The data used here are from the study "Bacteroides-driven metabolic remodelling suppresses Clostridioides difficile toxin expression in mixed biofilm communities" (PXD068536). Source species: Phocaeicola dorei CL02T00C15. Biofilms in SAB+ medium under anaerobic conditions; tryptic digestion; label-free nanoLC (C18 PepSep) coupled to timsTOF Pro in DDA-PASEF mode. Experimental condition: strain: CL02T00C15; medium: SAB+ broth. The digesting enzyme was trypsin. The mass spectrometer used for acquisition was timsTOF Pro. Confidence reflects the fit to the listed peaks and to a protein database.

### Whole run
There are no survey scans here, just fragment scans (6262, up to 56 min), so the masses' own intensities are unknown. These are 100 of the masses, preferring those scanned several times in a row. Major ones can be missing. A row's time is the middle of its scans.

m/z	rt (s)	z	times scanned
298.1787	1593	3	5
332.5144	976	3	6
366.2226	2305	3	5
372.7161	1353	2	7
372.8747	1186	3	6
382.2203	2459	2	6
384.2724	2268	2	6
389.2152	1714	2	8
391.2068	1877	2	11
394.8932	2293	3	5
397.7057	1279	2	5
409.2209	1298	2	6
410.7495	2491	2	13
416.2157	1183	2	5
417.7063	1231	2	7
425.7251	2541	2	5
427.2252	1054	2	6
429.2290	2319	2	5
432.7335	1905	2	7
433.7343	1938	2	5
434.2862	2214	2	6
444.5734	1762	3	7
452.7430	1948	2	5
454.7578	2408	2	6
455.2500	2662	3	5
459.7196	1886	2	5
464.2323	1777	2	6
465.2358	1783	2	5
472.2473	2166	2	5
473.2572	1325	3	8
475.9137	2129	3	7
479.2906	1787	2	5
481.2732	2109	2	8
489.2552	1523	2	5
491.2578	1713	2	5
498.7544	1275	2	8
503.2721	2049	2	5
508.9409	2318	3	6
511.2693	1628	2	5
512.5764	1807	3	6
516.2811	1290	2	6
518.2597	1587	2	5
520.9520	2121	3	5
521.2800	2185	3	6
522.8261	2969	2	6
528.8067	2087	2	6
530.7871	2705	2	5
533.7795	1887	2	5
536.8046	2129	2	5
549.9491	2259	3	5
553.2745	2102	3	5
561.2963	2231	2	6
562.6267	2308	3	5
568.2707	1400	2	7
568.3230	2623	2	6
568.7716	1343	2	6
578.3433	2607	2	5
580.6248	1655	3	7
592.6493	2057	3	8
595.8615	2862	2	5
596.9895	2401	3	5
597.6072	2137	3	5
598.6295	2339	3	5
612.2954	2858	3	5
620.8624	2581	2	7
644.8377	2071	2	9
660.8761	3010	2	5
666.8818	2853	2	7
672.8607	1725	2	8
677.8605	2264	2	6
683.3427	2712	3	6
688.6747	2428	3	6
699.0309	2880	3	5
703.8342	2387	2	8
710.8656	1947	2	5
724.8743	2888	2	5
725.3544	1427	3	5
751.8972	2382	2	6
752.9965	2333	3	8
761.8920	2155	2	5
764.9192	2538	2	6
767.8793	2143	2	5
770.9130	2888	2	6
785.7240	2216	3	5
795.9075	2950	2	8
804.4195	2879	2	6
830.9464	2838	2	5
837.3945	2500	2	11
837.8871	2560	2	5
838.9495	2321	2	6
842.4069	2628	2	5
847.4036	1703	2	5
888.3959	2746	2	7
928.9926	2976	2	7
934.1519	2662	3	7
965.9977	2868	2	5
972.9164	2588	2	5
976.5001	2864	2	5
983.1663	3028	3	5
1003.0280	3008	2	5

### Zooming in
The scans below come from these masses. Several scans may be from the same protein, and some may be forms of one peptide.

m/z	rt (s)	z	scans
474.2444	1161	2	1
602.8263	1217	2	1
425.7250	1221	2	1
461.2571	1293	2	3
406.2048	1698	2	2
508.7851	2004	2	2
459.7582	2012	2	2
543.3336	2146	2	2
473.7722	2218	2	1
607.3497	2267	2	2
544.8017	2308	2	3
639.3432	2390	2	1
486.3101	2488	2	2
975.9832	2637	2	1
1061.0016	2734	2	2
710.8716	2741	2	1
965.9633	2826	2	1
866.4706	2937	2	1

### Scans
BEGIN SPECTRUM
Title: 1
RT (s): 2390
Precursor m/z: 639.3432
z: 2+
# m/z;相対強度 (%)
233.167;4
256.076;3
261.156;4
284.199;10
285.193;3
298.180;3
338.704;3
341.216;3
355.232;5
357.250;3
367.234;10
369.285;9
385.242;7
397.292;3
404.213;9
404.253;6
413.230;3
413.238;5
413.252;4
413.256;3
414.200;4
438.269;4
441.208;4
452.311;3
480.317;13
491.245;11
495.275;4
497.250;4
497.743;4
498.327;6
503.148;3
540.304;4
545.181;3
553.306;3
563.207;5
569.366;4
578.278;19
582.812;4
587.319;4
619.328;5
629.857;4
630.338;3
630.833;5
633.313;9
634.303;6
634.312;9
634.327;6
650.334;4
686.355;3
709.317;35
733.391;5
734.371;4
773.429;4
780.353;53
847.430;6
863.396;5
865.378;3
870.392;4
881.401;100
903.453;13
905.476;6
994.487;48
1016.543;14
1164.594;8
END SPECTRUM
Call: IGIITAMSSEQK
Match probability: 99%
Fragment annotation: 284.199 b3, 385.242 GIIT internal, 404.213 y3, 441.208 y8++, 480.317 b5-H2O, 491.245 y4, 497.743 y9++, 498.327 b5, 569.366 b6, 578.278 y5, 630.338 p-H2O++, 630.833 p-NH3++, 709.317 y6, 780.353 y7, 863.396 y8-H2O, 881.401 y8, 994.487 y9, 1164.594 y11

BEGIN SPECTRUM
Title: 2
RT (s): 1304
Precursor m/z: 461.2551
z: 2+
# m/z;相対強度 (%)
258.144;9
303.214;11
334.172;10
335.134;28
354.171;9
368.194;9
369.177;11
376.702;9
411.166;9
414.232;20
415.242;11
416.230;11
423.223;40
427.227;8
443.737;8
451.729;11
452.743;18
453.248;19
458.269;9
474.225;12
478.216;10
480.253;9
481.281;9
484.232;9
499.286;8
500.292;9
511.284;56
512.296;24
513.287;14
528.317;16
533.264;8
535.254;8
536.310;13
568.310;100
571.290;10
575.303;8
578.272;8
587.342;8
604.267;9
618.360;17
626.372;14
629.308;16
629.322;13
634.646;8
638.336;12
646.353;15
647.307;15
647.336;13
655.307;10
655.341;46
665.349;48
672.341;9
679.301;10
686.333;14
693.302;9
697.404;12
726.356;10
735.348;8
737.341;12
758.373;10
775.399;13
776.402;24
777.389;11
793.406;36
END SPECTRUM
Call: KQEIFEK
Match probability: 99%
Fragment annotation: 258.144 y2-H2O, 368.194 b3-H2O, 369.177 b3-NH3, 423.223 y3, 452.743 p-NH3++, 453.248 p-NH3++ isotope, 499.286 b4, 536.310 y4, 618.360 a5, 629.322 b5-NH3, 646.353 b5, 647.336 y5-H2O, 665.349 y5, 758.373 b6-NH3, 775.399 b6, 793.406 y6

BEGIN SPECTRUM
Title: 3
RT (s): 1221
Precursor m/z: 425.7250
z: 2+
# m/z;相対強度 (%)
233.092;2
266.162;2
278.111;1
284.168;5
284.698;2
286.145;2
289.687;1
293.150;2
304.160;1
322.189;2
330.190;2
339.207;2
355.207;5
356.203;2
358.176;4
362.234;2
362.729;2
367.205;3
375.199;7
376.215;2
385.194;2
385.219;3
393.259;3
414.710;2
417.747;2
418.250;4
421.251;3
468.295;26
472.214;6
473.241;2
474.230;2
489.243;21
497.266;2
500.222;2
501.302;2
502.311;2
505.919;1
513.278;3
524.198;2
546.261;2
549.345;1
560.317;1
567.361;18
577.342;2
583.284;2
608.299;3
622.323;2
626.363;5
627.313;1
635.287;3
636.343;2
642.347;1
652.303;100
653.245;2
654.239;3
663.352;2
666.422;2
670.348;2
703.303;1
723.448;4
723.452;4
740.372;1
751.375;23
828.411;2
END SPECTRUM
Call: VVYNAER
Match probability: 99%
Fragment annotation: 304.160 y2, 358.176 y3-NH3, 375.199 y3, 472.214 y4-NH3, 489.243 y4, 635.287 y5-NH3, 652.303 y5, 751.375 y6

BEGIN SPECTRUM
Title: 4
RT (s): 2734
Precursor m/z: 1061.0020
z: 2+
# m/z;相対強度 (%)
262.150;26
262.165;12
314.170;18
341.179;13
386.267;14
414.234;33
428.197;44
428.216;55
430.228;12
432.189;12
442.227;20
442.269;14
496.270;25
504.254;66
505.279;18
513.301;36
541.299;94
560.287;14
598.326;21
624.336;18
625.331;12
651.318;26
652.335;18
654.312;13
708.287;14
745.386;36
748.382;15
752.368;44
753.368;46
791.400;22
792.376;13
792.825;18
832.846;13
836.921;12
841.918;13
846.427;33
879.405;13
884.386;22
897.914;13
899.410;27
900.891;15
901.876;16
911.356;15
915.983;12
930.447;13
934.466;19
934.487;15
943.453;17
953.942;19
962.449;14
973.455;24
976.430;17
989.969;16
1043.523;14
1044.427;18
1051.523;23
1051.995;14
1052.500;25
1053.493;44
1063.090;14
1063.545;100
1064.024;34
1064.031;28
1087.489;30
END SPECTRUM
Call: AGAELVGFTSTDGYTFNQSR
Match probability: 99%
Fragment annotation: 262.150 y2, 314.170 AEL internal, 414.234 a5, 442.227 b5, 504.254 y4, 513.301 a6, 541.299 b6, 598.326 b7, 651.318 y5, 745.386 b8, 752.368 y6, 846.427 b9, 1051.995 p-H2O++, 1052.500 p-NH3++, 1087.489 y9

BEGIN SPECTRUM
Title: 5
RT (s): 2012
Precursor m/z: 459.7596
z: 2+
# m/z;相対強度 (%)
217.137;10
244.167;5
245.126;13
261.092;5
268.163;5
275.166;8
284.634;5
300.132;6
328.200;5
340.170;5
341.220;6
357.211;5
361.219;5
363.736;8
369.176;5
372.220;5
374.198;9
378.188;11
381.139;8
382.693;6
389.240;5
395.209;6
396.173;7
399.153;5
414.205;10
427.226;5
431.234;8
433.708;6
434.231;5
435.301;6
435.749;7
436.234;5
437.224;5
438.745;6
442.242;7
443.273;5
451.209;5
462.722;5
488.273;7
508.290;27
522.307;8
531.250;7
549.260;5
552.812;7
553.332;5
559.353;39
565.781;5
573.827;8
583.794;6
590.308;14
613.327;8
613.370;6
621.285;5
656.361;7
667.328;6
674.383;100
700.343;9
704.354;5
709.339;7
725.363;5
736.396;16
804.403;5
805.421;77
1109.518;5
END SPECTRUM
Call: IMDVVVSR
Match probability: 99%
Fragment annotation: 217.137 a2, 245.126 y2-NH3, 361.219 y3, 559.353 y5, 656.361 y6-H2O, 674.383 y6, 805.421 y7

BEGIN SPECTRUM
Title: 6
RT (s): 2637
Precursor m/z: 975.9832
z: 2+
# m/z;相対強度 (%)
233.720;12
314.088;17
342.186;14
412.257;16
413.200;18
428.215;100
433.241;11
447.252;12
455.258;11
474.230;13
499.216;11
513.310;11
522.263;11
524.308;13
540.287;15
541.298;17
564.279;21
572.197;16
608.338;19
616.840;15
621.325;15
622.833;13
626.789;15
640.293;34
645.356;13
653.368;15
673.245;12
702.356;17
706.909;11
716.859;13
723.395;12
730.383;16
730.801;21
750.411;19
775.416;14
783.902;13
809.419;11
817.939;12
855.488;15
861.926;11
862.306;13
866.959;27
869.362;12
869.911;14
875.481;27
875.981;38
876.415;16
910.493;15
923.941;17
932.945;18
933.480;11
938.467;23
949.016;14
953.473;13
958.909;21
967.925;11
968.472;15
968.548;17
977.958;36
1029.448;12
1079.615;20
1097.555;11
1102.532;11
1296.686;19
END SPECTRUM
Call: QLEGLPESSLESYAQTAK
Match probability: 40%
Fragment annotation: 428.215 b4, 447.252 y4, 541.298 b5, 621.325 b6-NH3, 1097.555 y10

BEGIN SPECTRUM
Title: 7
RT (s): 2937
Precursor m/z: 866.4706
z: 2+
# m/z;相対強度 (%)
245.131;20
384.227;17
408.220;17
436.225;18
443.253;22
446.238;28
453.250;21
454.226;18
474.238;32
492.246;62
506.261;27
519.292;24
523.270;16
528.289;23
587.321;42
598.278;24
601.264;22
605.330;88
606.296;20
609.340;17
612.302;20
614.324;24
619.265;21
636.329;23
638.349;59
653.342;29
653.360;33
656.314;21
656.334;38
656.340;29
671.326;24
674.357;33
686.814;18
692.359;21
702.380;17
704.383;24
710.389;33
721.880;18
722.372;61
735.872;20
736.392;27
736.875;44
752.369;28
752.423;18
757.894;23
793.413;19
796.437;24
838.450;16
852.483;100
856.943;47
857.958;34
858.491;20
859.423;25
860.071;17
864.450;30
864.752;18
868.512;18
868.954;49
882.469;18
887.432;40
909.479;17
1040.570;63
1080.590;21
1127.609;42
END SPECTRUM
Call: VASSFISPEQAIQNLK
Match probability: 60%
Fragment annotation: 474.238 b5-H2O, 492.246 b5, 587.321 b6-H2O, 605.330 b6, 674.357 b7-H2O, 692.359 b7, 857.958 p-NH3++, 1040.570 y9, 1127.609 y10

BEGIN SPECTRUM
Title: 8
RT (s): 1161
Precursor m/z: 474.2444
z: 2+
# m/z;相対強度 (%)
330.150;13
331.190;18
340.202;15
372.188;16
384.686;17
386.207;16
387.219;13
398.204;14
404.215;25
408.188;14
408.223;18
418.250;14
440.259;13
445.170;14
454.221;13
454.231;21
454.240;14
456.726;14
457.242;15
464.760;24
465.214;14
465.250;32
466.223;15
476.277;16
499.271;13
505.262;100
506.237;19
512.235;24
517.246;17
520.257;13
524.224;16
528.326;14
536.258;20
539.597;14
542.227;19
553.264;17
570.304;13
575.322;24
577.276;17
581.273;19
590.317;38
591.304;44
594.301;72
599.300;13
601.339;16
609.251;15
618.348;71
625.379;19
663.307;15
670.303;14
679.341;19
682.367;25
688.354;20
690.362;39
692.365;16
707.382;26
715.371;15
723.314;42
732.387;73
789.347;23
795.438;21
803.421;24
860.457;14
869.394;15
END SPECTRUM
Call: SGANLTGEAK
Match probability: 99%
Fragment annotation: 386.207 y4-H2O, 404.215 y4, 505.262 y5, 618.348 y6, 715.371 y7-NH3, 732.387 y7, 803.421 y8, 860.457 y9

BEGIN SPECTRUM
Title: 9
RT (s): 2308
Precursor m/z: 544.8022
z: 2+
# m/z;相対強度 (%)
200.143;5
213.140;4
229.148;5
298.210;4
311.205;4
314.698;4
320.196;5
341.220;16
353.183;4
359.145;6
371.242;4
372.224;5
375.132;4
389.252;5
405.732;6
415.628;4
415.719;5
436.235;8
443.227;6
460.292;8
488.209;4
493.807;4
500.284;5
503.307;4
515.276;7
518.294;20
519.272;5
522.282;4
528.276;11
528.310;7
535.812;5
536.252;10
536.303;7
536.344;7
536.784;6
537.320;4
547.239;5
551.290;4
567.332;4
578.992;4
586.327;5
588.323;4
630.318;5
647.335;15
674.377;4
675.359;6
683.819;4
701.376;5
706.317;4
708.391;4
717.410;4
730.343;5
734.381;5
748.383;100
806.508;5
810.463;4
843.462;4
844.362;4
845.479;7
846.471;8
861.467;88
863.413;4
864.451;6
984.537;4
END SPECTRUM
Call: NLLTEETLR
Match probability: 99%
Fragment annotation: 341.220 b3, 371.242 y3-H2O, 372.224 y3-NH3, 389.252 y3, 500.284 y4-H2O, 518.294 y4, 647.335 y5, 748.383 y6, 843.462 y7-H2O, 861.467 y7

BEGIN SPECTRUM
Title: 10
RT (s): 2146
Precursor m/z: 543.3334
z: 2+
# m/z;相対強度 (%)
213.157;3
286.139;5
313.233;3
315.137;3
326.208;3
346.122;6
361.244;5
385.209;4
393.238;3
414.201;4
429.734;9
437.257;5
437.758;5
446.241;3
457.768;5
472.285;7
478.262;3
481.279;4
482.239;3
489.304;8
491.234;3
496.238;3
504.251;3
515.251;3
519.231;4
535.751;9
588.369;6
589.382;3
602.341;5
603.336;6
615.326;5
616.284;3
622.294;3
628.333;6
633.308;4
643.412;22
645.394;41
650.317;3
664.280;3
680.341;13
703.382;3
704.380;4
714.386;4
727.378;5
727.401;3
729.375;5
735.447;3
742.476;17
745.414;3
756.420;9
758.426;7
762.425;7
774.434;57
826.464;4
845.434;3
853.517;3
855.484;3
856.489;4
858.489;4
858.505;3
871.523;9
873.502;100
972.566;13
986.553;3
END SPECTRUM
Call: IVVEGVQTLK
Match probability: 99%
Fragment annotation: 213.157 b2, 286.139 VEG internal, 361.244 y3, 385.209 VVEG internal, 437.257 y8++, 437.758 y8++ isotope, 489.304 y4, 588.369 y5, 645.394 y6, 756.420 y7-H2O, 774.434 y7, 826.464 b8, 855.484 y8-H2O, 856.489 y8-NH3, 873.502 y8, 972.566 y9
Probably mixed in: TDEVGNVLIK/2 at m/z 544.30, with 346.122 b3, 643.412 y6, 742.476 y7, 871.523 y8, 986.553 y9

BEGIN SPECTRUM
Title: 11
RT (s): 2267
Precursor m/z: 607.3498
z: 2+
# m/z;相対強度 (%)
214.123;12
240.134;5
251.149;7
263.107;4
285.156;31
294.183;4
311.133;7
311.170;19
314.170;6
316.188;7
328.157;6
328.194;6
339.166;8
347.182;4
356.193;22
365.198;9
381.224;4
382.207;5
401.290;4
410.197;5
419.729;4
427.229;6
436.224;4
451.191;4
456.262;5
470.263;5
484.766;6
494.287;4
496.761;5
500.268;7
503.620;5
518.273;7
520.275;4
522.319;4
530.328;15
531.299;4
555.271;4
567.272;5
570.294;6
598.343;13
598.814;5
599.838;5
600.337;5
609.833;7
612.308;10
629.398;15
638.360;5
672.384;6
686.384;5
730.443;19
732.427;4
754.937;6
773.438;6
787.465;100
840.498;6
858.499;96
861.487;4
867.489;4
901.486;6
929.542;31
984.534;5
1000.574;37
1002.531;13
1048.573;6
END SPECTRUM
Call: VNAAAGTVELIR
Match probability: 99%
Fragment annotation: 285.156 b3, 339.166 b4-NH3, 356.193 b4, 401.290 y3, 427.229 b5, 530.328 y4, 598.343 p-H2O++, 629.398 y5, 730.443 y6, 787.465 y7, 840.498 y8-H2O, 858.499 y8, 929.542 y9, 1000.574 y10

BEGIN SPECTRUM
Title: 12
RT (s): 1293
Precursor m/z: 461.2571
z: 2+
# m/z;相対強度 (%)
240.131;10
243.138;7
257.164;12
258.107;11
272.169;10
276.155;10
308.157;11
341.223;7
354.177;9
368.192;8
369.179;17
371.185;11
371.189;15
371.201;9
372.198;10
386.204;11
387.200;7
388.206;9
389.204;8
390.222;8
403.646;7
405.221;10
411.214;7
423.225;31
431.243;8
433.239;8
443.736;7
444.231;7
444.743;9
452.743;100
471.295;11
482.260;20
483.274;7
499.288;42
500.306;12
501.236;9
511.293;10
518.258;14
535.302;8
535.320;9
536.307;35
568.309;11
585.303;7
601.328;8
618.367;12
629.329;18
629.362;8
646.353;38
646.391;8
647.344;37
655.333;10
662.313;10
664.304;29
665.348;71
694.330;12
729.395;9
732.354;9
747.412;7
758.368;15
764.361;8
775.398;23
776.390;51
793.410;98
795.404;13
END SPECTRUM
Same precursor as scan 2 and at about the same time. Shared peaks include scan 2's b4, b5, b6, y3, y4, y5 and y6.
Call: KQEIFEK
Match probability: 99%
Fragment annotation: 240.131 b2-NH3, 257.164 b2, 258.107 QE internal, 276.155 y2, 368.192 b3-H2O, 369.179 b3-NH3, 386.204 b3, 388.206 b6++, 405.221 y3-H2O, 423.225 y3, 452.743 p-NH3++, 471.295 a4, 482.260 b4-NH3, 499.288 b4, 518.258 QEIF internal, 536.307 y4, 629.329 b5-NH3, 646.353 b5, 647.344 y5-H2O, 665.348 y5, 758.368 b6-NH3, 775.398 b6, 776.390 y6-NH3, 793.410 y6

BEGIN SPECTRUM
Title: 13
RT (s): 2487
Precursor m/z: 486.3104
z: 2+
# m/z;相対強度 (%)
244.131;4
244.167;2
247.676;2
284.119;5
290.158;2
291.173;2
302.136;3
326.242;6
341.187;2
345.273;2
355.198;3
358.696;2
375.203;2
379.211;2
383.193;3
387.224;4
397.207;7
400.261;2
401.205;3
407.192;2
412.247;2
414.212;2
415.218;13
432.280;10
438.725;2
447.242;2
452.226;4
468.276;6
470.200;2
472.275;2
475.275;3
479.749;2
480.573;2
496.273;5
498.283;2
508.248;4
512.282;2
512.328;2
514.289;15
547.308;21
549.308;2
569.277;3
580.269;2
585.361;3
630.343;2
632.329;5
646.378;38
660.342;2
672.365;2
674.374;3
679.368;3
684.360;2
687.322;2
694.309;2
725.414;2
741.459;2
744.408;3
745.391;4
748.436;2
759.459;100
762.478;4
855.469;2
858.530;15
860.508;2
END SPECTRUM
Call: LVLVDSVVK
Match probability: 99%
Fragment annotation: 302.136 VDS internal, 326.242 b3, 401.205 VDSV internal, 415.218 LVDS internal, 432.280 y4, 547.308 y5, 646.378 y6, 741.459 y7-H2O, 759.459 y7, 858.530 y8

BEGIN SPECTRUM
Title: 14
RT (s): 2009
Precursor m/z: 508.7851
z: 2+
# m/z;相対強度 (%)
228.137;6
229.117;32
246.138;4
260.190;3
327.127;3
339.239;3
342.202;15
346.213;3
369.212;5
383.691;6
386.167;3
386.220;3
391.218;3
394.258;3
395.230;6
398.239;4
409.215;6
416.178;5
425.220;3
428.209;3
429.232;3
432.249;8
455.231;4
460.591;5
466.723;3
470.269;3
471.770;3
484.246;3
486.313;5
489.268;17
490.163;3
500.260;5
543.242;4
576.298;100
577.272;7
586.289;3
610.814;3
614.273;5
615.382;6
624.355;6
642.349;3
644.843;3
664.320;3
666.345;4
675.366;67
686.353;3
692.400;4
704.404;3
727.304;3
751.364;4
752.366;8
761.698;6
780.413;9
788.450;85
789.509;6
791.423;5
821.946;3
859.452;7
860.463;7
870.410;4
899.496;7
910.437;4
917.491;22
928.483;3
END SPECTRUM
Call: VELVSGDGLK
Match probability: 99%
Fragment annotation: 229.117 b2, 342.202 b3, 429.232 ELVS internal, 432.249 y4, 489.268 y5, 576.298 y6, 675.366 y7, 788.450 y8, 917.491 y9

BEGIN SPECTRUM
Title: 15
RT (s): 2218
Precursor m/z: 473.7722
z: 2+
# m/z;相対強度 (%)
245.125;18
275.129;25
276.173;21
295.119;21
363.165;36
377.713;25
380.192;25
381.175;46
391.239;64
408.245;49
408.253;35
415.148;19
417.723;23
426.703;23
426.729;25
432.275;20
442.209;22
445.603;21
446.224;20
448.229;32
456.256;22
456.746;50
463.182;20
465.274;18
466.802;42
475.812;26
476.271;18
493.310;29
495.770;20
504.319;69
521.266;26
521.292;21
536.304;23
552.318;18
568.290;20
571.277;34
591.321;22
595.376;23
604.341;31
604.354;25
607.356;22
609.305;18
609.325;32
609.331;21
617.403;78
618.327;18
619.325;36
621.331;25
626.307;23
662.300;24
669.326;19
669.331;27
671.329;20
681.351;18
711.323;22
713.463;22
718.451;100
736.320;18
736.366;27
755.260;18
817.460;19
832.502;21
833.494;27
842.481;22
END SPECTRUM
Call: NNTIILMK
Match probability: 99%
Fragment annotation: 391.239 y3, 504.319 y4, 617.403 y5, 718.451 y6, 832.502 y7

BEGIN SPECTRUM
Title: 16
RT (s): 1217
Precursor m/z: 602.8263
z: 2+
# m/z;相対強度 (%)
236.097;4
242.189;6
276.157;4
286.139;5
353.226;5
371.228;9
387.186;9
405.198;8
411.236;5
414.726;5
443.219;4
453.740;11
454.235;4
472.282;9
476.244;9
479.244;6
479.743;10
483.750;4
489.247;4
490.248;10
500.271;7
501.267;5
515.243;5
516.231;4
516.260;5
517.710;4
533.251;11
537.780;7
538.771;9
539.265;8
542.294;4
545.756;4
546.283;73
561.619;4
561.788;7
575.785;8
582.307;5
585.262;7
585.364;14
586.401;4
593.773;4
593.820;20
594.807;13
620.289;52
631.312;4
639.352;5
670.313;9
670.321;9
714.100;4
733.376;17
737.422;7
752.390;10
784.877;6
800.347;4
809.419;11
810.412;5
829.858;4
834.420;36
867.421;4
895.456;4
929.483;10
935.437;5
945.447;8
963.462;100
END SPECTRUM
Call: LKETLSQEEK
Match probability: 99%
Fragment annotation: 242.189 b2, 276.157 y2, 371.228 b3, 387.186 y3-H2O, 405.198 y3, 472.282 b4, 515.243 y4-H2O, 516.231 y4-NH3, 533.251 y4, 537.780 y9-NH3++, 546.283 y9++, 585.364 b5, 593.820 p-H2O++, 620.289 y5, 733.376 y6, 834.420 y7, 929.483 b8, 945.447 y8-H2O, 963.462 y8

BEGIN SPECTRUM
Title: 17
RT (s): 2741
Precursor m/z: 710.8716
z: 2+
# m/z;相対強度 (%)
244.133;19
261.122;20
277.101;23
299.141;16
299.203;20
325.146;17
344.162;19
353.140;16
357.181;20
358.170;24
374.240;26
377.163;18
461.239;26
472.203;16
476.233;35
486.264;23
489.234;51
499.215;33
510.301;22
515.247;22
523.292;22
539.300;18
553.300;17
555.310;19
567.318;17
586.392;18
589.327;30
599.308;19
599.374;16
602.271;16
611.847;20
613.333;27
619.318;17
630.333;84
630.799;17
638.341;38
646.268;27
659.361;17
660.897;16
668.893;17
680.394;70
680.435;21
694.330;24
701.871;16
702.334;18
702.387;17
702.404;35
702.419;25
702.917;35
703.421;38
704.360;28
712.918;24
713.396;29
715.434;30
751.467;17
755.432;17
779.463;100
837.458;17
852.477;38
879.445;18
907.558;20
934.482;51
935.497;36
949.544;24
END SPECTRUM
Call: ELGGDSFEVLVQK
Match probability: 60%
Fragment annotation: 357.181 b4, 374.240 y3, 472.203 b5, 586.392 y5, 701.871 p-H2O++, 715.434 y6, 949.544 y8

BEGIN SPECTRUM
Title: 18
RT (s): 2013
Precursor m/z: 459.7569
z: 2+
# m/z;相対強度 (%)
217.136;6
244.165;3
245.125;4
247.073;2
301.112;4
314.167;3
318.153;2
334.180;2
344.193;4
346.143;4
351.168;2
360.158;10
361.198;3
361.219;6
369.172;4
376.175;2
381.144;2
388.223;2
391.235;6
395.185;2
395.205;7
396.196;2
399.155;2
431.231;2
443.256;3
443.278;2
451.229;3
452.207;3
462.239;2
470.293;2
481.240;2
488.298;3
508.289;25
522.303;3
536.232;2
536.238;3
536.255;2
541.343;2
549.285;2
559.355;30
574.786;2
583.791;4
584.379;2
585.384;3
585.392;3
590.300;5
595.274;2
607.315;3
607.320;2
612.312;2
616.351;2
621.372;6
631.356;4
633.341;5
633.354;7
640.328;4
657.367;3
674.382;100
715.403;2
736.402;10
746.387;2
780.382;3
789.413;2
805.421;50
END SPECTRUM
The same precursor as scan 5 and at about the same time. The peaks in common include scan 5's y3, y5, y6 and y7.
Call: IMDVVVSR
Match probability: 99%
Fragment annotation: 217.136 a2, 245.125 y2-NH3, 247.073 MD internal, 344.193 y3-NH3, 346.143 MDV internal, 360.158 b3, 361.219 y3, 443.256 y4-NH3, 541.343 y5-H2O, 559.355 y5, 657.367 b6, 674.382 y6, 805.421 y7

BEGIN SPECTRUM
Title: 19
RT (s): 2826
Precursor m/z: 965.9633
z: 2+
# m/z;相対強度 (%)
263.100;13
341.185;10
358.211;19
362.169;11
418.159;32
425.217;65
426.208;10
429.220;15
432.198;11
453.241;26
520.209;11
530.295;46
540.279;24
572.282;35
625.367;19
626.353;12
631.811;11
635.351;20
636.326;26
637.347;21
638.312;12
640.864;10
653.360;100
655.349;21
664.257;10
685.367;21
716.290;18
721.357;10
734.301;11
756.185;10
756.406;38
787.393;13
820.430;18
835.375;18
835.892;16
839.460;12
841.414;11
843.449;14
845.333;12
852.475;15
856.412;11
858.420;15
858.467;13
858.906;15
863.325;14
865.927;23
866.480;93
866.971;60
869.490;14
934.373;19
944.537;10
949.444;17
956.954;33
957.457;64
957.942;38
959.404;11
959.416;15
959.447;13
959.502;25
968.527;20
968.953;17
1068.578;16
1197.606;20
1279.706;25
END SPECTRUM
Call: SNTDTGSAEAQIALFSYR
Match probability: 99%
Fragment annotation: 418.159 b4, 425.217 y3, 572.282 y4, 685.367 y5, 716.290 b8-H2O, 734.301 b8, 756.406 y6, 845.333 b9-H2O, 852.475 y7-NH3, 856.412 y16-H2O++, 863.325 b9, 869.490 y7, 934.373 b10, 956.954 p-H2O++, 957.457 p-NH3++, 1068.578 y9, 1197.606 y10

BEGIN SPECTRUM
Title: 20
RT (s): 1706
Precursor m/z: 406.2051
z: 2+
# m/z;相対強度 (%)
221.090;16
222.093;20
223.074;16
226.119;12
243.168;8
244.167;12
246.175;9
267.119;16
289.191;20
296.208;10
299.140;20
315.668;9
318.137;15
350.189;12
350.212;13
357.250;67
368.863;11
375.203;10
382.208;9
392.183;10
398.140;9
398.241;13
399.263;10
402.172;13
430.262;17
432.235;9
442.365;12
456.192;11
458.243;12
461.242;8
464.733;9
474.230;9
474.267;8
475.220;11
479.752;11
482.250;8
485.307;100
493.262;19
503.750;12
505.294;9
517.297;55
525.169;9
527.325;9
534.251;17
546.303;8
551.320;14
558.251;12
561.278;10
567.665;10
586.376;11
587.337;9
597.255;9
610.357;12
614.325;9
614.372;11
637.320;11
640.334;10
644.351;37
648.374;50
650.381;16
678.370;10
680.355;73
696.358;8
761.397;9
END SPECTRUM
Call: MYLDAAK
Match probability: 90%
Fragment annotation: 267.119 a2, 289.191 y3, 517.297 y5, 680.355 y6

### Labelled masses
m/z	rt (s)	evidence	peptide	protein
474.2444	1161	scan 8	SGANLTGEAK	M3 family metallopeptidase (A0A6L3IZC6)
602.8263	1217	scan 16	LKETLSQEEK	Dabb family protein (A0A076J6J2)
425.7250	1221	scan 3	VVYNAER	SPOR domain-containing protein (A0A5C6L8S7)
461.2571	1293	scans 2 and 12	KQEIFEK	rpsO
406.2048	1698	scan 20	MYLDAAK	rpsO
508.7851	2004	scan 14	VELVSGDGLK	SPOR domain-containing protein (A0A5C6L8S7)
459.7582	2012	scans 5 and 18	IMDVVVSR	adenosylhomocysteine nucleosidase (A0A0K2HGX9)
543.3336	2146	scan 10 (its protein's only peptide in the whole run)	IVVEGVQTLK	Efflux RND transporter periplasmic adaptor subunit (A0A858XQL2) (rests on one peptide)
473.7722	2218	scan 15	NNTIILMK	adenosylhomocysteine nucleosidase (A0A0K2HGX9)
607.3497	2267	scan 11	VNAAAGTVELIR	adenosylhomocysteine nucleosidase (A0A0K2HGX9)
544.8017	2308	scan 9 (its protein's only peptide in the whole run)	NLLTEETLR	tyrS (rests on one peptide)
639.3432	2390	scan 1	IGIITAMSSEQK	adenosylhomocysteine nucleosidase (A0A0K2HGX9)
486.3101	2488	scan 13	LVLVDSVVK	galK
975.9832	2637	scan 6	QLEGLPESSLESYAQTAK (only a guess)	M3 family metallopeptidase (A0A6L3IZC6), if the peptide is right
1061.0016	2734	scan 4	AGAELVGFTSTDGYTFNQSR	Flavodoxin (A0A076J6F5)
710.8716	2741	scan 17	ELGGDSFEVLVQK (uncertain)	Glycoside hydrolase family 92 protein (A0A5M5ZTY7), if the peptide is right
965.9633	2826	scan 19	SNTDTGSAEAQIALFSYR	rpsO
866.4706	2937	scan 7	VASSFISPEQAIQNLK (uncertain)	Glycoside hydrolase family 92 protein (A0A5M5ZTY7), if the peptide is right

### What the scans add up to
- Scans 1, 5, 11, 15 and 18: 4 peptides of adenosylhomocysteine nucleosidase (DWW04_09715, A0A0K2HGX9). These scans cover residues 3-14, 40-47, 53-64 and 86-93 of its 231 residues.
- Scans 2, 12, 19 and 20: 3 peptides of Small ribosomal subunit protein uS15 (rpsO, A0A076IW12). These scans cover residues 1-14 and 18-35 of its 89 residues.
- Scans 3 and 14: 2 peptides of SPOR domain-containing protein (FSA04_06290, A0A5C6L8S7). These scans cover residues 76-85 and 116-122 of its 165 residues.